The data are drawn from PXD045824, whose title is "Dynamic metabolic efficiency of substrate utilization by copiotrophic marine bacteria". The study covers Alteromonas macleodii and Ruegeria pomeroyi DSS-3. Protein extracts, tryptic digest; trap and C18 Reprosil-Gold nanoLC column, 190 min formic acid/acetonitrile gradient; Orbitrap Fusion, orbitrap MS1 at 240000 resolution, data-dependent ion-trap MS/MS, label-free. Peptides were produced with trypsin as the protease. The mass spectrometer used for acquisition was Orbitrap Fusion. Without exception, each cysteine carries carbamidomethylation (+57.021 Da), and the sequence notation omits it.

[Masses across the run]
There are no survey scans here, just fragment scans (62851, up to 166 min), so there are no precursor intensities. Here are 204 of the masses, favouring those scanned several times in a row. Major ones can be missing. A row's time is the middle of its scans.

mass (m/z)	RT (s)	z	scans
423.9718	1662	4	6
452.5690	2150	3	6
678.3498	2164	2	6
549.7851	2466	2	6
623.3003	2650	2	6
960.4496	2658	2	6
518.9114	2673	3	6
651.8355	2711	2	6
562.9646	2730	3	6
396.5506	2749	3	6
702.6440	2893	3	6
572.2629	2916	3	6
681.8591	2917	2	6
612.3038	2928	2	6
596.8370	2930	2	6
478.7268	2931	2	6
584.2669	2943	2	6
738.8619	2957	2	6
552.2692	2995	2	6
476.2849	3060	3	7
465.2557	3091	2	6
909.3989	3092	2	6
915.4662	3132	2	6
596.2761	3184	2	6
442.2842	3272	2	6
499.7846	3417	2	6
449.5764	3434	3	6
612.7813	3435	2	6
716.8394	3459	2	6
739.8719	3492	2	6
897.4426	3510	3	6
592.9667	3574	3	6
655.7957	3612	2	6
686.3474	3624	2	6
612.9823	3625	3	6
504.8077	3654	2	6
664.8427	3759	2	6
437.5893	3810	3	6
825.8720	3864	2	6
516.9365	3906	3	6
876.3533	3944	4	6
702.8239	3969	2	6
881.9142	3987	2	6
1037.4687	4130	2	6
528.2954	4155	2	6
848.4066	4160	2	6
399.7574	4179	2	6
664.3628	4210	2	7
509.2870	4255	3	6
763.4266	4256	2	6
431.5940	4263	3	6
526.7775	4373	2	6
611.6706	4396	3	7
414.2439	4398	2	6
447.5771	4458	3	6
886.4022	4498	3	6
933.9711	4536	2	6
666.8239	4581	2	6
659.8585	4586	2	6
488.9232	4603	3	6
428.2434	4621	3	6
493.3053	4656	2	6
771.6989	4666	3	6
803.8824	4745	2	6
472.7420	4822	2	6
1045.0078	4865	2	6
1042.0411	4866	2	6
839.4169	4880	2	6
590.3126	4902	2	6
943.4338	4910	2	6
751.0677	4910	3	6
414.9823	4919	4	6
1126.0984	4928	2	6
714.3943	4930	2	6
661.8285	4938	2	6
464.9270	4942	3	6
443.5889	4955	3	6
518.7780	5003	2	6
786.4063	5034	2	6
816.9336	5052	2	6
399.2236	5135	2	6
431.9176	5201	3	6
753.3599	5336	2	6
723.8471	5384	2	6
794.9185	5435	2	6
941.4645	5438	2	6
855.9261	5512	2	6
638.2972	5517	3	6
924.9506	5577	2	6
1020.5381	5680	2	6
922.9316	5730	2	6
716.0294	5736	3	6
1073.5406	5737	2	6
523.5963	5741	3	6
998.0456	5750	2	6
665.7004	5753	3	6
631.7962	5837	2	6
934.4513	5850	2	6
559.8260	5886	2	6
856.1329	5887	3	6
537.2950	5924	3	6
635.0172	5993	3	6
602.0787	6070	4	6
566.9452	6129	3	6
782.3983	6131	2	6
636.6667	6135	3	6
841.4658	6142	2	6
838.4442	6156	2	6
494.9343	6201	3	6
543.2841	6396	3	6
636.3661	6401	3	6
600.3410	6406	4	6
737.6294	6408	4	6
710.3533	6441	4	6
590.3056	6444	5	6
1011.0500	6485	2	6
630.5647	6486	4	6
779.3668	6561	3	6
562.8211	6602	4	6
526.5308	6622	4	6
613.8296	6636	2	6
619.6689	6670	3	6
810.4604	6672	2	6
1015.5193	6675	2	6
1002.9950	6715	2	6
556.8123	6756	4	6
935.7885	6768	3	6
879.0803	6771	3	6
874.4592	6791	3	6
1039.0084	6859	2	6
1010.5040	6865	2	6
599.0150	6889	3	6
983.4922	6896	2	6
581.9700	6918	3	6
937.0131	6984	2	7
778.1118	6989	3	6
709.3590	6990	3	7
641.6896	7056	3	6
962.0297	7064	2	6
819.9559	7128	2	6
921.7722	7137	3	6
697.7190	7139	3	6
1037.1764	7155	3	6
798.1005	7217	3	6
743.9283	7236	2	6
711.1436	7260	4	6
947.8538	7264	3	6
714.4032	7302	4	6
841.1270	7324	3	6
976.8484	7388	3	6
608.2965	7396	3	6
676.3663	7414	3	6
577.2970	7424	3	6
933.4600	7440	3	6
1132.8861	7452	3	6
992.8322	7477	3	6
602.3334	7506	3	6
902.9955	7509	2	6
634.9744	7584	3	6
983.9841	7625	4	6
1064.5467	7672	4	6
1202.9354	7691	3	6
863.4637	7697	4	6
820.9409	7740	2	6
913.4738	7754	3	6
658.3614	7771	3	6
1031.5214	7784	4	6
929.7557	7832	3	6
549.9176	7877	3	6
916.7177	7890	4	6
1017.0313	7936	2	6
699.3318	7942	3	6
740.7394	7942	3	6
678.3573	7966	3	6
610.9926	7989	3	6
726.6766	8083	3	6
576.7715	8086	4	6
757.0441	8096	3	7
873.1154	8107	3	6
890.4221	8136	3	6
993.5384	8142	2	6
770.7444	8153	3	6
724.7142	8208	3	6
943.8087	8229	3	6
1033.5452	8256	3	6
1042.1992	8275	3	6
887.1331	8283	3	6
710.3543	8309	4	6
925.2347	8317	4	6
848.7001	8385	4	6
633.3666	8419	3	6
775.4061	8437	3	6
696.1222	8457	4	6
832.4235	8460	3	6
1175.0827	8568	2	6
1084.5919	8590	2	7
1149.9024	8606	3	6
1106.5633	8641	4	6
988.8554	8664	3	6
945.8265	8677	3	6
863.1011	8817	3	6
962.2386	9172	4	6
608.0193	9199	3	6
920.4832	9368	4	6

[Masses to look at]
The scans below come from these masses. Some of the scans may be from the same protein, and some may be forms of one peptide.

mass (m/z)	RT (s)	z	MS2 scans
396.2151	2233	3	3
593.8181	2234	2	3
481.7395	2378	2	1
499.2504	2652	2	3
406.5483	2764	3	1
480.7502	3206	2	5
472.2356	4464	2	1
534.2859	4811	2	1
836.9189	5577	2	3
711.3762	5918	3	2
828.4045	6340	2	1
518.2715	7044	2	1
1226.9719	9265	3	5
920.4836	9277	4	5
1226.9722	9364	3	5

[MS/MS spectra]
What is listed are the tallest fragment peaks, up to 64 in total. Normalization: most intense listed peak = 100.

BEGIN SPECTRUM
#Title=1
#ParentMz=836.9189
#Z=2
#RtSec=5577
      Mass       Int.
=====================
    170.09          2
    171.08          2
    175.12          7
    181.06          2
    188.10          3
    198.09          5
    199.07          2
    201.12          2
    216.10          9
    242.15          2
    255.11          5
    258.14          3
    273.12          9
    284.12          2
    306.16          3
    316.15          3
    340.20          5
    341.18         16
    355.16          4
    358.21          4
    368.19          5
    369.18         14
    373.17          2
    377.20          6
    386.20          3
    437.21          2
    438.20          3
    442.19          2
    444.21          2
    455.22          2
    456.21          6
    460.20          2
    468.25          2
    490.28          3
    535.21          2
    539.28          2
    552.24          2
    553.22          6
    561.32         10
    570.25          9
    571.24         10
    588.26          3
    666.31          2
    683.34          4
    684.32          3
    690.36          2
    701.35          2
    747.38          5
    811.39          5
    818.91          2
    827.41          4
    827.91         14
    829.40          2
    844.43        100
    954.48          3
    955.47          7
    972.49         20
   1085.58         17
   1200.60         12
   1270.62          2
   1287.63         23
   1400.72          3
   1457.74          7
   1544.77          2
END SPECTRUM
Top hit: QSGLSDLQPGEALAMR 99%
What each peak is: [(175.12, "y1"), (188.10, "a2"), (198.09, "b2-H2O"), (199.07, "b2-NH3"), (201.12, "internal LS"), (216.10, "b2"), (242.15, "internal LQ"), (255.11, "b3-H2O"), (258.14, "internal SGL"), (273.12, "b3"), (284.12, "internal PGE"), (306.16, "y2"), (316.15, "internal LSD"), (355.16, "internal PGEA"), (358.21, "a4"), (368.19, "b4-H2O"), (369.18, "b4-NH3"), (373.17, "internal GLSD"), (377.20, "y3"), (386.20, "b4"), (444.21, "internal SDLQ"), (455.22, "b5-H2O"), (456.21, "b5-NH3"), (468.25, "internal PGEAL"), (490.28, "y4"), (539.28, "internal PGEALA"), (561.32, "y5"), (570.25, "b6-H2O"), (571.24, "b6-NH3"), (588.26, "b6"), (683.34, "b7-H2O"), (684.32, "b7-NH3"), (690.36, "y6"), (701.35, "b7"), (747.38, "y7"), (811.39, "b8-H2O"), (827.41, "y8-NH3"), (827.91, "prec-H2O++"), (829.40, "b8"), (844.43, "y8"), (954.48, "y9-H2O"), (955.47, "y9-NH3"), (972.49, "y9"), (1085.58, "y10"), (1200.60, "y11"), (1287.63, "y12"), (1400.72, "y13"), (1457.74, "y14"), (1544.77, "y15")]

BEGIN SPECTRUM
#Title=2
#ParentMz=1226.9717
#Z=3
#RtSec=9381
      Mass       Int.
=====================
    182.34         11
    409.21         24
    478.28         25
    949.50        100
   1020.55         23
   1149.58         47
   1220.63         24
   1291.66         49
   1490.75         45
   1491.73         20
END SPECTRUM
Top hit: FVAESTLLSQQFVVNPDLTVGAAAAEAGAEITGFVR 60%
What each peak is: [(478.28, "y4"), (949.50, "y9"), (1020.55, "y10"), (1149.58, "y11"), (1220.63, "y12"), (1291.66, "y13"), (1490.75, "y16")]

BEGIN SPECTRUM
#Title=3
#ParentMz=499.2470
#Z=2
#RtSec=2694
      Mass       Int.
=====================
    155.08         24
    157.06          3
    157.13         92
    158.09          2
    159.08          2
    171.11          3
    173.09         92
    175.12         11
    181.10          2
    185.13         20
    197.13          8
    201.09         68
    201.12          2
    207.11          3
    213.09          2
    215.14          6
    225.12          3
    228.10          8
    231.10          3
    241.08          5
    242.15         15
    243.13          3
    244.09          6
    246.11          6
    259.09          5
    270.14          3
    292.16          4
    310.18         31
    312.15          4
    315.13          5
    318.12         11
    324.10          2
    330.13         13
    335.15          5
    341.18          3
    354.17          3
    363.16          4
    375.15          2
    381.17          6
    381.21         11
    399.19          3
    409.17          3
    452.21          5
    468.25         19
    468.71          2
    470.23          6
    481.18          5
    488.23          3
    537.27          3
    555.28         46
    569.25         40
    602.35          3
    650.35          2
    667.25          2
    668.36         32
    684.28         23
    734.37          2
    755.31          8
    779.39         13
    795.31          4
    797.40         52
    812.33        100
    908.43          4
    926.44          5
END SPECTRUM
Top hit: AEELSSAYK 99%
What each peak is: [(159.08, "internal SA"), (173.09, "a2"), (201.09, "b2"), (201.12, "internal LS"), (215.14, "internal EL-CO"), (225.12, "internal EL-H2O"), (228.10, "internal SSA-H2O"), (231.10, "internal EE-CO"), (241.08, "internal EE-H2O"), (243.13, "internal EL"), (246.11, "internal SSA"), (259.09, "internal EE"), (292.16, "y2-H2O"), (310.18, "y2"), (330.13, "b3"), (381.21, "y3"), (409.17, "internal SSAY"), (468.25, "y4"), (537.27, "y5-H2O"), (555.28, "y5"), (650.35, "y6-H2O"), (668.36, "y6"), (779.39, "y7-H2O"), (797.40, "y7"), (908.43, "y8-H2O"), (926.44, "y8")]
Apparently also in the isolation window: AIGADAYCR (2+, m/z 498.73): y1 175.12, b2 185.13, b3 242.15, y2 335.15, y4 569.25, y5 684.28, y6 755.31, y7 812.33

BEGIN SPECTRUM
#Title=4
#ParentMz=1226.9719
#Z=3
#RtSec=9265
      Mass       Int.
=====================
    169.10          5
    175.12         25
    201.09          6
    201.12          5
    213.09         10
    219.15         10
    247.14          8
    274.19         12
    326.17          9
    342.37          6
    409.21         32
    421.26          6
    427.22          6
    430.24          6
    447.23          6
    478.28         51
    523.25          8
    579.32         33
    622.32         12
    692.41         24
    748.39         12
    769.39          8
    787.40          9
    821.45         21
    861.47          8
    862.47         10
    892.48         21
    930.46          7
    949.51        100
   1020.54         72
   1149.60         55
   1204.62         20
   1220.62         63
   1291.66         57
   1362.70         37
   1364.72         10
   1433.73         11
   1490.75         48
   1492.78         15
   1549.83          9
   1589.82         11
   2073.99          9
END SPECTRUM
Top hit: FVAESTLLSQQFVVNPDLTVGAAAAEAGAEITGFVR 99%
What each peak is: [(175.12, "y1"), (201.09, "internal AE"), (201.12, "internal LS"), (213.09, "internal PD"), (219.15, "a2"), (247.14, "b2"), (274.19, "y2"), (326.17, "internal PDL"), (421.26, "y3"), (427.22, "internal PDLT"), (447.23, "b4"), (478.28, "y4"), (579.32, "y5"), (692.41, "y6"), (748.39, "b7"), (821.45, "y7"), (861.47, "b8"), (892.48, "y8"), (949.51, "y9"), (1020.54, "y10"), (1149.60, "y11"), (1204.62, "b11"), (1220.62, "y12"), (1291.66, "y13"), (1362.70, "y14"), (1433.73, "y15"), (1490.75, "y16"), (1549.83, "b14"), (1589.82, "y17")]

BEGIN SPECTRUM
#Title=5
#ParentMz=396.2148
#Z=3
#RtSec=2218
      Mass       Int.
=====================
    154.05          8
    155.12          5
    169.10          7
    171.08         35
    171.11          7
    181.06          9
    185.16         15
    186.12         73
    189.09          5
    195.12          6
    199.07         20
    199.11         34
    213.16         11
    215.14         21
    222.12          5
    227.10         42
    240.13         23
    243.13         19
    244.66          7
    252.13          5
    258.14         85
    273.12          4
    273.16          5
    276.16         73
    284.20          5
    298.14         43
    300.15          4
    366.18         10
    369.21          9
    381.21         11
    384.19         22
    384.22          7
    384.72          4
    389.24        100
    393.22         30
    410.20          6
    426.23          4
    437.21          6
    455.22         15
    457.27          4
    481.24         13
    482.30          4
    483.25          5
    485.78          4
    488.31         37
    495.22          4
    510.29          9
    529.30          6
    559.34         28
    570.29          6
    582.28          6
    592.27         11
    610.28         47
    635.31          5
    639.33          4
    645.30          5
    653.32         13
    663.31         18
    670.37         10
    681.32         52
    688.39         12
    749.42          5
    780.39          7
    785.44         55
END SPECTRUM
Top hit: ESGKPEAVIEK 99%
What each peak is: [(171.11, "internal AV"), (185.16, "internal VI-CO"), (186.12, "internal GK"), (189.09, "a2"), (195.12, "y3++"), (199.07, "b2-H2O"), (199.11, "internal PE-CO"), (213.16, "internal VI"), (215.14, "internal IE-CO"), (227.10, "internal PE"), (243.13, "internal IE"), (244.66, "y4++"), (258.14, "y2-H2O"), (273.16, "internal SGK"), (276.16, "y2"), (284.20, "internal AVI"), (298.14, "internal PEA"), (300.15, "internal EAV"), (384.19, "b4-H2O"), (384.22, "y7-H2O++"), (389.24, "y3"), (393.22, "y7++"), (426.23, "internal KPEA"), (457.27, "y8++"), (481.24, "b5-H2O"), (485.78, "y9++"), (488.31, "y4"), (510.29, "internal PEAVI"), (529.30, "y10++"), (559.34, "y5"), (610.28, "b6-H2O"), (639.33, "internal PEAVIE"), (670.37, "y6-H2O"), (681.32, "b7-H2O"), (688.39, "y6"), (780.39, "b8-H2O"), (785.44, "y7")]

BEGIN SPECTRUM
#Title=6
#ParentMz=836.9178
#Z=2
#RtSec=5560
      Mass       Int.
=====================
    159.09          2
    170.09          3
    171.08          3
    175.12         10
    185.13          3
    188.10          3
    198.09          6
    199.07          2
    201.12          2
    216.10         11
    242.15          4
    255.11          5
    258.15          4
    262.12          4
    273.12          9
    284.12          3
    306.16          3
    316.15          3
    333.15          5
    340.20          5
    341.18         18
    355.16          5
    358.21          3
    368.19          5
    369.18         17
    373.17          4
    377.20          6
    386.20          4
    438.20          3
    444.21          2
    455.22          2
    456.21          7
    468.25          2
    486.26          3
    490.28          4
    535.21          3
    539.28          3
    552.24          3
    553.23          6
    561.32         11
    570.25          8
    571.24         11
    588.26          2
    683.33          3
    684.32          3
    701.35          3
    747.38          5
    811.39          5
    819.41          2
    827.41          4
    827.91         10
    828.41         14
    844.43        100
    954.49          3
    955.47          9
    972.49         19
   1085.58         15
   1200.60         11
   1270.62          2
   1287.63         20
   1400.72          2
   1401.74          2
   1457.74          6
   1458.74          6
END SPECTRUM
Same precursor as scan 1 and at about the same time. The peaks in common include that scan's y7, y8, y9, y10, y11, y12, y13 and y14.
Top hit: QSGLSDLQPGEALAMR 99%
What each peak is: [(175.12, "y1"), (185.13, "internal AL"), (188.10, "a2"), (198.09, "b2-H2O"), (199.07, "b2-NH3"), (201.12, "internal LS"), (216.10, "b2"), (242.15, "internal LQ"), (255.11, "b3-H2O"), (258.15, "internal SGL"), (273.12, "b3"), (284.12, "internal PGE"), (306.16, "y2"), (316.15, "internal LSD"), (355.16, "internal PGEA"), (358.21, "a4"), (368.19, "b4-H2O"), (369.18, "b4-NH3"), (373.17, "internal GLSD"), (377.20, "y3"), (386.20, "b4"), (444.21, "internal SDLQ"), (455.22, "b5-H2O"), (456.21, "b5-NH3"), (490.28, "y4"), (539.28, "internal PGEALA"), (561.32, "y5"), (570.25, "b6-H2O"), (571.24, "b6-NH3"), (588.26, "b6"), (683.33, "b7-H2O"), (684.32, "b7-NH3"), (701.35, "b7"), (747.38, "y7"), (811.39, "b8-H2O"), (827.41, "y8-NH3"), (827.91, "prec-H2O++"), (828.41, "prec-H2O++ isotope"), (844.43, "y8"), (954.49, "y9-H2O"), (955.47, "y9-NH3"), (972.49, "y9"), (1085.58, "y10"), (1200.60, "y11"), (1270.62, "y12-NH3"), (1287.63, "y12"), (1400.72, "y13"), (1401.74, "y13 isotope"), (1457.74, "y14"), (1458.74, "y14 isotope")]

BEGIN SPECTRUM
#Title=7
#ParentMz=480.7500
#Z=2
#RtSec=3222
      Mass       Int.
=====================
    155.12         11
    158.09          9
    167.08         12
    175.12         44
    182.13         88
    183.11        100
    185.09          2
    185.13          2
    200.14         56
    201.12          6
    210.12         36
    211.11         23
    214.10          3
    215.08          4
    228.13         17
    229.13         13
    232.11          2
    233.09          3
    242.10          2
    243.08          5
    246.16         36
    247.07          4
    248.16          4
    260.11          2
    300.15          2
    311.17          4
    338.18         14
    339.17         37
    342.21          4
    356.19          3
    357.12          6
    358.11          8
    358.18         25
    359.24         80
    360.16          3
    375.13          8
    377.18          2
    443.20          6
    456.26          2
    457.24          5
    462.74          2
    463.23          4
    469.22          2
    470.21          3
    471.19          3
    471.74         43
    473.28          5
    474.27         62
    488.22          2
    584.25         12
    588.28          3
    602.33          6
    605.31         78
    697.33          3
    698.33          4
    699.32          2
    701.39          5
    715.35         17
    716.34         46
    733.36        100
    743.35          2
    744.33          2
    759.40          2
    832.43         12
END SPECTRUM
Top hit: QVQMDIAR 99%
What each peak is: [(158.09, "y1-NH3"), (175.12, "y1"), (185.13, "internal IA"), (200.14, "a2"), (210.12, "b2-H2O"), (211.11, "b2-NH3"), (228.13, "b2"), (229.13, "y2-NH3"), (232.11, "internal QM-CO"), (246.16, "y2"), (247.07, "internal MD"), (260.11, "internal QM"), (300.15, "internal DIA"), (338.18, "b3-H2O"), (339.17, "b3-NH3"), (342.21, "y3-NH3"), (356.19, "b3"), (358.18, "y6-H2O++"), (359.24, "y3"), (375.13, "internal QMD"), (456.26, "y4-H2O"), (457.24, "y4-NH3"), (469.22, "b4-H2O"), (470.21, "b4-NH3"), (471.74, "prec-H2O++"), (474.27, "y4"), (488.22, "internal QMDI"), (584.25, "b5-H2O"), (588.28, "y5-NH3"), (605.31, "y5"), (697.33, "b6-H2O"), (716.34, "y6-NH3"), (733.36, "y6"), (832.43, "y7")]
Apparently also in the isolation window: EMVEANLR (2+, m/z 481.24): b3 360.16, y4 473.28, y5 602.33, y6 701.39

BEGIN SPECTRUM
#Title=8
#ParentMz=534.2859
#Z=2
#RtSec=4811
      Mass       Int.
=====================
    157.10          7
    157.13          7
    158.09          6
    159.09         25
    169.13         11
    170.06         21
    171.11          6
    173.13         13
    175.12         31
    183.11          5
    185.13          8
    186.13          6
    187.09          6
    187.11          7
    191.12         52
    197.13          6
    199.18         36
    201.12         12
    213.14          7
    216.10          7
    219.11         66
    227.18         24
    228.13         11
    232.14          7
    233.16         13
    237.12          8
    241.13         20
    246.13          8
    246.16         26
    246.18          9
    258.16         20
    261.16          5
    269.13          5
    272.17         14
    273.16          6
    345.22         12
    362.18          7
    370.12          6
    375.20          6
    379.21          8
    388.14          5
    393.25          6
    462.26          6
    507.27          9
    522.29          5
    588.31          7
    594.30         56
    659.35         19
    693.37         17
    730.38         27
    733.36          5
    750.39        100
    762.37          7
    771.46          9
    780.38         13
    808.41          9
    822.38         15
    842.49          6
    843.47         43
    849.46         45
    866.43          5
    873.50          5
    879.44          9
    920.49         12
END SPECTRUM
Top hit: FAVGVSQFGR 99%
What each peak is: [(157.10, "internal VG"), (158.09, "y1-NH3"), (171.11, "internal AV"), (175.12, "y1"), (187.11, "internal VS"), (191.12, "a2"), (216.10, "internal SQ"), (219.11, "b2"), (228.13, "internal AVG"), (232.14, "y2"), (362.18, "y3-NH3"), (375.20, "b4"), (379.21, "y3"), (507.27, "y4"), (594.30, "y5"), (693.37, "y6"), (733.36, "y7-NH3"), (750.39, "y7"), (849.46, "y8"), (920.49, "y9")]

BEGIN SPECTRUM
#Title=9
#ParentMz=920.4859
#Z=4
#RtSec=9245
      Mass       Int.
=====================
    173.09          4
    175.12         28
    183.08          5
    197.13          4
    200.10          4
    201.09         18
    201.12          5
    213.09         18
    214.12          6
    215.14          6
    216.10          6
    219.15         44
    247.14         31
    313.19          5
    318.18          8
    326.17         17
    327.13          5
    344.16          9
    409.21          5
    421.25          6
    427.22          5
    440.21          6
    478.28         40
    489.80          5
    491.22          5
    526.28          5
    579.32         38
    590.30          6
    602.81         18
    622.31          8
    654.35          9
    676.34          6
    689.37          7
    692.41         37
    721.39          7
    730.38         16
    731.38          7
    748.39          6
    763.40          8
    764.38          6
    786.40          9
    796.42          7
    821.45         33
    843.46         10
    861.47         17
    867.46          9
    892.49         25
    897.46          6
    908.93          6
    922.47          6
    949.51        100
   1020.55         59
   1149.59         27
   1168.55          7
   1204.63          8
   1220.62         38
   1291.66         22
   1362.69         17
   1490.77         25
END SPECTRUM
The same neutral mass as scan 4, at another charge and at about the same time. Recurring here: scan 4's y8, y9, y10, y11, y12, y13, y14 and y16.
Top hit: FVAESTLLSQQFVVNPDLTVGAAAAEAGAEITGFVR 90%
What each peak is: [(173.09, "internal AE-CO"), (175.12, "y1"), (183.08, "internal AE-H2O"), (197.13, "internal TL-H2O"), (200.10, "internal GAA"), (201.09, "internal AE"), (201.12, "internal LS"), (213.09, "internal PD"), (214.12, "internal VN"), (215.14, "internal TL"), (216.10, "internal SQ"), (219.15, "a2"), (247.14, "b2"), (313.19, "internal VVN"), (318.18, "b3"), (326.17, "internal PDL"), (344.16, "internal SQQ"), (421.25, "y3"), (427.22, "internal PDLT"), (440.21, "internal NPDL"), (478.28, "y4"), (491.22, "internal SQQF"), (526.28, "internal PDLTV"), (579.32, "y5"), (692.41, "y6"), (730.38, "b7-H2O"), (748.39, "b7"), (821.45, "y7"), (843.46, "b8-H2O"), (861.47, "b8"), (892.49, "y8"), (949.51, "y9"), (1020.55, "y10"), (1149.59, "y11"), (1204.63, "b11"), (1220.62, "y12"), (1291.66, "y13"), (1362.69, "y14"), (1490.77, "y16")]

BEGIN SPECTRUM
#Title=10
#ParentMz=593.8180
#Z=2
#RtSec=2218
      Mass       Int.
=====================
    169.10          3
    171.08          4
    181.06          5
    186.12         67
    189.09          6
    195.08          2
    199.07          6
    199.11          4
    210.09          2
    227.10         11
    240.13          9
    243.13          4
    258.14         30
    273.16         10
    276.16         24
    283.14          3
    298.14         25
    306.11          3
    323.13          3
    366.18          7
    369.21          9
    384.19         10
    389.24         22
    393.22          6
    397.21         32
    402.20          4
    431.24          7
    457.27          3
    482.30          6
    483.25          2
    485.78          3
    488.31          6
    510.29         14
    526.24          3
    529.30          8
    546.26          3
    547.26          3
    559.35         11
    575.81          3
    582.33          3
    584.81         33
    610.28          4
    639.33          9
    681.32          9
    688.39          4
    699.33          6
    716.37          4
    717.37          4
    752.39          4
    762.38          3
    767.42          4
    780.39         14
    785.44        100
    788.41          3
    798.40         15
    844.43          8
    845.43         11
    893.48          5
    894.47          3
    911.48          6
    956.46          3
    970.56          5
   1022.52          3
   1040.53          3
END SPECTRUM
Same neutral mass as scan 5, in a different charge state and at about the same time. Shared peaks include scan 5's y4, y5, y6, y7, y7++, y8++, y9++ and y10++.
Top hit: ESGKPEAVIEK 99%
What each peak is: [(186.12, "internal GK"), (189.09, "a2"), (199.07, "b2-H2O"), (199.11, "internal PE-CO"), (227.10, "internal PE"), (243.13, "internal IE"), (258.14, "y2-H2O"), (273.16, "internal SGK"), (276.16, "y2"), (298.14, "internal PEA"), (384.19, "b4-H2O"), (389.24, "y3"), (393.22, "y7++"), (397.21, "internal PEAV"), (402.20, "b4"), (457.27, "y8++"), (485.78, "y9++"), (488.31, "y4"), (510.29, "internal PEAVI"), (529.30, "y10++"), (559.35, "y5"), (584.81, "prec-H2O++"), (610.28, "b6-H2O"), (639.33, "internal PEAVIE"), (681.32, "b7-H2O"), (688.39, "y6"), (699.33, "b7"), (767.42, "y7-H2O"), (780.39, "b8-H2O"), (785.44, "y7"), (798.40, "b8"), (893.48, "b9-H2O"), (911.48, "b9"), (970.56, "y9"), (1022.52, "b10-H2O"), (1040.53, "b10")]
Apparently also in the isolation window: NPQGAGLDAQGR (2+, m/z 592.29): y4 431.24, y5 546.26, y7 716.37, y9 844.43

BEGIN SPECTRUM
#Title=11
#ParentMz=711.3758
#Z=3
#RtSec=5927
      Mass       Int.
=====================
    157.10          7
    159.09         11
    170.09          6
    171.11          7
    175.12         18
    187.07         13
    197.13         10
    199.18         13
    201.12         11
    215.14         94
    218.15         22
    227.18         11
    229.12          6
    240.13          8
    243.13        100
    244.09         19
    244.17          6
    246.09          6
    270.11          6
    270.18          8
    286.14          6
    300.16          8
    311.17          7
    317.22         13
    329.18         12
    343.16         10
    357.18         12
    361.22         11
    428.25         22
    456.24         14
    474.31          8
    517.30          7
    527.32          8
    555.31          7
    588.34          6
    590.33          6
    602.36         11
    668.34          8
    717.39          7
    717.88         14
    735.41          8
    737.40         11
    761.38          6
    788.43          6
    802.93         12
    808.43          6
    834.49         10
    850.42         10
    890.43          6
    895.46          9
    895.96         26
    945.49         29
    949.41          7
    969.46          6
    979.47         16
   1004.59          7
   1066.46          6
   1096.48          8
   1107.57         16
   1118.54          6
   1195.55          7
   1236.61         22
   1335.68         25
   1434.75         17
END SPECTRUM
Top hit: LEVGEGIVVEKEDFAAEVAK 99%
What each peak is: [(157.10, "internal VG"), (171.11, "internal GI"), (187.07, "internal GE"), (201.12, "y2-NH3"), (215.14, "a2"), (218.15, "y2"), (229.12, "internal EV"), (243.13, "b2"), (244.09, "internal GEG"), (270.18, "internal GIV"), (286.14, "internal EVG"), (300.16, "internal EGI"), (317.22, "y3"), (343.16, "internal VGEG"), (357.18, "internal GEGI"), (428.25, "y4-H2O"), (517.30, "y5"), (588.34, "y6"), (668.34, "y12++"), (717.39, "y7-H2O"), (717.88, "y13++"), (802.93, "y15++"), (850.42, "y8"), (895.96, "y17++"), (945.49, "y18++"), (979.47, "y9"), (1107.57, "y10"), (1236.61, "y11"), (1335.68, "y12"), (1434.75, "y13")]
Apparently also in the isolation window: VPDSPPMSASAAQSAFASVSAR (3+, m/z 712.01): y1 175.12, b2 197.13, y6 590.33, y7 737.40, y8 808.43, y9 895.46

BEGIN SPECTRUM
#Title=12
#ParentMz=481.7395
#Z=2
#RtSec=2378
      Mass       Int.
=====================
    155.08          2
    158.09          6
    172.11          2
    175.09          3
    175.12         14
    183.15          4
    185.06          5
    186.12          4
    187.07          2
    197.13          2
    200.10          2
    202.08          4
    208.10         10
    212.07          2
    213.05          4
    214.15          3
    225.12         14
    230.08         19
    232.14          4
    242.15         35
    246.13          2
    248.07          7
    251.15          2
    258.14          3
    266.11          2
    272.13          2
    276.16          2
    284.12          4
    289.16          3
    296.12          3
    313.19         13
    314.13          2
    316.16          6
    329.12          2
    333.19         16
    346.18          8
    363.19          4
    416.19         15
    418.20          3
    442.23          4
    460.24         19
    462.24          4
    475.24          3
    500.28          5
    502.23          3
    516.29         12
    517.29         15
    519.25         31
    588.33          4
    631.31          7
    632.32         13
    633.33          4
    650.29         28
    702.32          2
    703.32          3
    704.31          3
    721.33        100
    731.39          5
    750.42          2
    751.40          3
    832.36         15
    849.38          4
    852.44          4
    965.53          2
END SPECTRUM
Top hit: LQAMGETGR 99%
What each peak is: [(158.09, "y1-NH3"), (172.11, "internal QA-CO"), (175.12, "y1"), (187.07, "internal GE"), (200.10, "internal QA"), (214.15, "a2"), (225.12, "b2-NH3"), (232.14, "y2"), (242.15, "b2"), (313.19, "b3"), (316.16, "y3-NH3"), (333.19, "y3"), (416.19, "y8-H2O++"), (502.23, "y5-NH3"), (519.25, "y5"), (650.29, "y6"), (703.32, "y7-H2O"), (704.31, "y7-NH3"), (721.33, "y7"), (832.36, "y8-NH3"), (849.38, "y8")]
Apparently also in the isolation window: KVSCLTYKPSEK (3+, m/z 480.59): y2 276.16, y3 363.19, y4 460.24, b4 475.24, y5 588.33, y6 751.40, y7 852.44, y8 965.53

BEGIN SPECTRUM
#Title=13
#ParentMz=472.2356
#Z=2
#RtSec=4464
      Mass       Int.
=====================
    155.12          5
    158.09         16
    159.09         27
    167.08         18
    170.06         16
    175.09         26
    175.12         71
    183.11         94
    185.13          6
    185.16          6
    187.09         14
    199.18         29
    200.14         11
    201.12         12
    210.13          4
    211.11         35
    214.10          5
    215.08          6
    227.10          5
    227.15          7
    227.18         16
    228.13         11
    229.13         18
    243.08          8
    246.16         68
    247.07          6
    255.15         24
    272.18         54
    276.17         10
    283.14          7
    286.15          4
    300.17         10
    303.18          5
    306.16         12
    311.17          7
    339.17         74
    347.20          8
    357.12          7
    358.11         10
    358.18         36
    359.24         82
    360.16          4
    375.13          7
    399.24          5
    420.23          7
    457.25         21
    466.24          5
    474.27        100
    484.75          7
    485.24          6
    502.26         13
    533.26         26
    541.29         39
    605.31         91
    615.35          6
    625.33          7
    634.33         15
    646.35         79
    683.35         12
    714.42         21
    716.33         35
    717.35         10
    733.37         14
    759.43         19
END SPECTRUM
Against scan 7, this peptide measures about 17.03 Da lighter. The peaks in common include that scan's y1, y2, y3, y4, y5 and y6. Shifted by that mass: that scan's b2 to 211.11, b3 to 339.17.
Top hit: [-17.0265]-QVQMDIAR 99%
What each peak is: [(158.09, "y1-NH3"), (175.12, "y1"), (183.11, "a2"), (185.13, "internal IA"), (211.11, "b2"), (228.13, "internal VQ"), (229.13, "y2-NH3"), (246.16, "y2"), (247.07, "internal MD"), (311.17, "a3"), (339.17, "b3"), (358.18, "y6-H2O++"), (359.24, "y3"), (360.16, "internal MDI"), (375.13, "internal QMD"), (474.27, "y4"), (605.31, "y5"), (733.37, "y6")]

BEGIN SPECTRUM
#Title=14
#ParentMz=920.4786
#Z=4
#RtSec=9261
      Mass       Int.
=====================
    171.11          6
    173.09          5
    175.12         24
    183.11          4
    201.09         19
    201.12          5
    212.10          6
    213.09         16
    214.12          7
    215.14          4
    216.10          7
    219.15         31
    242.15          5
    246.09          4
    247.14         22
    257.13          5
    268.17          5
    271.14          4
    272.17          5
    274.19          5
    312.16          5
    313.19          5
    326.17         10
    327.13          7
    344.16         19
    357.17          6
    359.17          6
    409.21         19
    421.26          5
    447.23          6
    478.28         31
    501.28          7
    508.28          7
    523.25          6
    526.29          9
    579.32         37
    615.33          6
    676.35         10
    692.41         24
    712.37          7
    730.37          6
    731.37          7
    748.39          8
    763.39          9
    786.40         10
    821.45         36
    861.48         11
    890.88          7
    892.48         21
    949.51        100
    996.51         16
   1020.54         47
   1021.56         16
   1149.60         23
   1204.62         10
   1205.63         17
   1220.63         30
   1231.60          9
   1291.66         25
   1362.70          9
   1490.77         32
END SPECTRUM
The same neutral mass as scan 4, at another charge and at about the same time. The peaks in common include that scan's y8, y9, y10, y11, y12, y13, y14 and y16.
Top hit: FVAESTLLSQQFVVNPDLTVGAAAAEAGAEITGFVR 99%
What each peak is: [(171.11, "internal VA"), (173.09, "internal AE-CO"), (175.12, "y1"), (183.11, "internal LS-H2O"), (201.09, "internal AE"), (201.12, "internal LS"), (212.10, "internal NP"), (213.09, "internal PD"), (214.12, "internal VN"), (215.14, "internal TL"), (216.10, "internal SQ"), (219.15, "a2"), (247.14, "b2"), (257.13, "internal QQ"), (274.19, "y2"), (313.19, "internal VVN"), (326.17, "internal PDL"), (327.13, "internal NPD"), (344.16, "internal SQQ"), (421.26, "y3"), (447.23, "b4"), (478.28, "y4"), (526.29, "internal PDLTV"), (579.32, "y5"), (692.41, "y6"), (730.37, "b7-H2O"), (748.39, "b7"), (821.45, "y7"), (861.48, "b8"), (892.48, "y8"), (949.51, "y9"), (1020.54, "y10"), (1149.60, "y11"), (1204.62, "b11"), (1220.63, "y12"), (1291.66, "y13"), (1362.70, "y14"), (1490.77, "y16")]

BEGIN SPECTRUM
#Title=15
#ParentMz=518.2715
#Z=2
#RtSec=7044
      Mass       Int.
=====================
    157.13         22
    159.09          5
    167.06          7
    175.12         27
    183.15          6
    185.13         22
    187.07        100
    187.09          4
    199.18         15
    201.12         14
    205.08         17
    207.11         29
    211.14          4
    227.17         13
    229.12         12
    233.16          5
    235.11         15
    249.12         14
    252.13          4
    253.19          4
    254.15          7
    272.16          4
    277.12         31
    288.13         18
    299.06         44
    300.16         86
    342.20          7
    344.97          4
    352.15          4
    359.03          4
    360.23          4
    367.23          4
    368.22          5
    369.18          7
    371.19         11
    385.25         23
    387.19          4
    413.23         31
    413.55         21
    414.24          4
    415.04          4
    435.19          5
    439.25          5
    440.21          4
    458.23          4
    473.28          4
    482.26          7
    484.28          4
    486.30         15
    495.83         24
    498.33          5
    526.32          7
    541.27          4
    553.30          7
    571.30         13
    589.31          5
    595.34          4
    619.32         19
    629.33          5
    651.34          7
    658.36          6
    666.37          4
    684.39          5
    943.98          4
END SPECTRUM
Top hit: LADLIASFEG 98%
What each peak is: [(157.13, "a2"), (185.13, "b2"), (187.07, "y2-H2O"), (205.08, "y2"), (272.16, "a3"), (300.16, "b3"), (342.20, "internal DLI"), (352.15, "y3"), (385.25, "internal LIAS"), (435.19, "internal ASFE"), (498.33, "a5"), (526.32, "b5"), (684.39, "b7")]

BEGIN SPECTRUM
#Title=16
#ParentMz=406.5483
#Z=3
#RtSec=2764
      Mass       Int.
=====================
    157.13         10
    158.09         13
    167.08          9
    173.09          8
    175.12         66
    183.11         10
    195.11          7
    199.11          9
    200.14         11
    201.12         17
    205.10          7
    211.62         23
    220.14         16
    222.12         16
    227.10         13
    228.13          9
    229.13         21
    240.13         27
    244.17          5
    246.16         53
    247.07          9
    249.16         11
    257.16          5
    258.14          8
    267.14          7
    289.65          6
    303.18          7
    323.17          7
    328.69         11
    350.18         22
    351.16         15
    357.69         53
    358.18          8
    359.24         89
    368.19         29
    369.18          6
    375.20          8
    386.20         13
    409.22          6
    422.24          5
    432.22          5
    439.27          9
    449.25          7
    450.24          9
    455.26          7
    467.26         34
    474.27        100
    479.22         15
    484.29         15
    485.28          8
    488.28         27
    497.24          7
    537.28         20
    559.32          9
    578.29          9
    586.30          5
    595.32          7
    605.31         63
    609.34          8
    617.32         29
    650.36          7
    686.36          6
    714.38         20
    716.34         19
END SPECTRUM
Relative to scan 7, this peptide measures about 257.14 Da heavier. Recurring here: that scan's y1, y2, y3, y4 and y5.
Top hit: EKQVQMDIAR 99%
What each peak is: [(158.09, "y1-NH3"), (175.12, "y1"), (200.14, "internal QV-CO"), (228.13, "internal QV"), (229.13, "y2-NH3"), (240.13, "b2-H2O"), (246.16, "y2"), (247.07, "internal MD"), (257.16, "internal KQ"), (258.14, "b2"), (358.18, "y6-H2O++"), (359.24, "y3"), (368.19, "b3-H2O"), (386.20, "b3"), (467.26, "b4-H2O"), (474.27, "y4"), (595.32, "b5-H2O"), (605.31, "y5"), (716.34, "y6-NH3")]

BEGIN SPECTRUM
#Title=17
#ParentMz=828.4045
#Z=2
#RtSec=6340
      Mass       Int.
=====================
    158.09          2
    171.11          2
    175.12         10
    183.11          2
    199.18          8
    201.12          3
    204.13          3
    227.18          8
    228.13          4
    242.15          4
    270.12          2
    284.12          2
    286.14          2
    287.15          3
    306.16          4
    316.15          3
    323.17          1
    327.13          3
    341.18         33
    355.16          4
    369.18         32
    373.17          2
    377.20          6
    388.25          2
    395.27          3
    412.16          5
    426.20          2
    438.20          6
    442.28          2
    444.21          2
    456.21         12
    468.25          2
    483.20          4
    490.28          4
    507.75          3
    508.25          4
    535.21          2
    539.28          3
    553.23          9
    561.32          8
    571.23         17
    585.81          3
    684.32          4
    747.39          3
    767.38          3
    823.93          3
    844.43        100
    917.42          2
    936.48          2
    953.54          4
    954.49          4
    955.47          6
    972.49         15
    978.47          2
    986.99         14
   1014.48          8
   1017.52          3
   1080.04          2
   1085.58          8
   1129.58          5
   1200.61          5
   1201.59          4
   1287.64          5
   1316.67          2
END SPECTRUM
Relative to scan 6, this peptide measures about 17.03 Da lighter. Shared peaks include scan 6's y4, y5, y7, y8, y9, y10, y11 and y12. Shifted by that mass: scan 6's b4 to 369.18, b6 to 571.23, b7 to 684.32.
Top hit: [-17.0265]-QSGLSDLQPGEALAMR 99%
What each peak is: [(158.09, "y1-NH3"), (171.11, "internal GL"), (175.12, "y1"), (183.11, "internal LS-H2O"), (201.12, "internal LS"), (242.15, "internal LQ"), (284.12, "internal PGE"), (306.16, "y2"), (316.15, "internal LSD"), (341.18, "a4"), (355.16, "internal PGEA"), (369.18, "b4"), (373.17, "internal GLSD"), (377.20, "y3"), (438.20, "b5-H2O"), (444.21, "internal SDLQ"), (456.21, "b5"), (468.25, "internal PGEAL"), (490.28, "y4"), (539.28, "internal PGEALA"), (553.23, "b6-H2O"), (561.32, "y5"), (571.23, "b6"), (684.32, "b7"), (747.39, "y7"), (844.43, "y8"), (954.49, "y9-H2O"), (955.47, "y9-NH3"), (972.49, "y9"), (1085.58, "y10"), (1200.61, "y11"), (1287.64, "y12")]

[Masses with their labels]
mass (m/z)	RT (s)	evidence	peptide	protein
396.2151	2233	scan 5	ESGKPEAVIEK	tsf
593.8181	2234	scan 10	ESGKPEAVIEK	tsf
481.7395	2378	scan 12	LQAMGETGR	Glycosyl transferase, group 1 family protein (Q5LV60)
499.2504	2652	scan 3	AEELSSAYK	Cold shock DNA-binding domain protein (Q5LRI8)
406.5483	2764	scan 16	EKQVQMDIAR	tsf
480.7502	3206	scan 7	QVQMDIAR	tsf
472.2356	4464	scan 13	[-17.0265]-QVQMDIAR	tsf
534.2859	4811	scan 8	FAVGVSQFGR	Glycosyl transferase, group 1 family protein (Q5LV60)
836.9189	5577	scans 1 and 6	QSGLSDLQPGEALAMR	Cold shock DNA-binding domain protein (Q5LRI8)
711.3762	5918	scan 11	LEVGEGIVVEKEDFAAEVAK	tsf
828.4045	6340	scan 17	[-17.0265]-QSGLSDLQPGEALAMR	Cold shock DNA-binding domain protein (Q5LRI8)
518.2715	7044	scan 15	LADLIASFEG	Glycosyl transferase, group 1 family protein (Q5LV60)
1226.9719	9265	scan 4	FVAESTLLSQQFVVNPDLTVGAAAAEAGAEITGFVR	tsf
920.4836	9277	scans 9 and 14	FVAESTLLSQQFVVNPDLTVGAAAAEAGAEITGFVR	tsf
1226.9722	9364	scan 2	FVAESTLLSQQFVVNPDLTVGAAAAEAGAEITGFVR (uncertain)	tsf, if the peptide is right

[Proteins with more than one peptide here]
- Scans 1, 3, 6 and 17: 2 peptides of Cold shock DNA-binding domain protein (SPO2140, Q5LRI8). These scans cover residues 2-10 and 138-153 of its 175 residues.
- Scans 4, 5, 7, 9, 10, 11, 13, 14 and 16: 5 peptides of Elongation factor Ts (tsf, Q5LRZ5). These scans cover residues 203-223 and 232-287 of its 291 residues. Scan 2 may belong here too.
- Scans 8, 12 and 15: 3 peptides of Glycosyl transferase, group 1 family protein (SPO0842, Q5LV60). These scans cover residues 175-184, 368-376 and 392-401 of its 401 residues.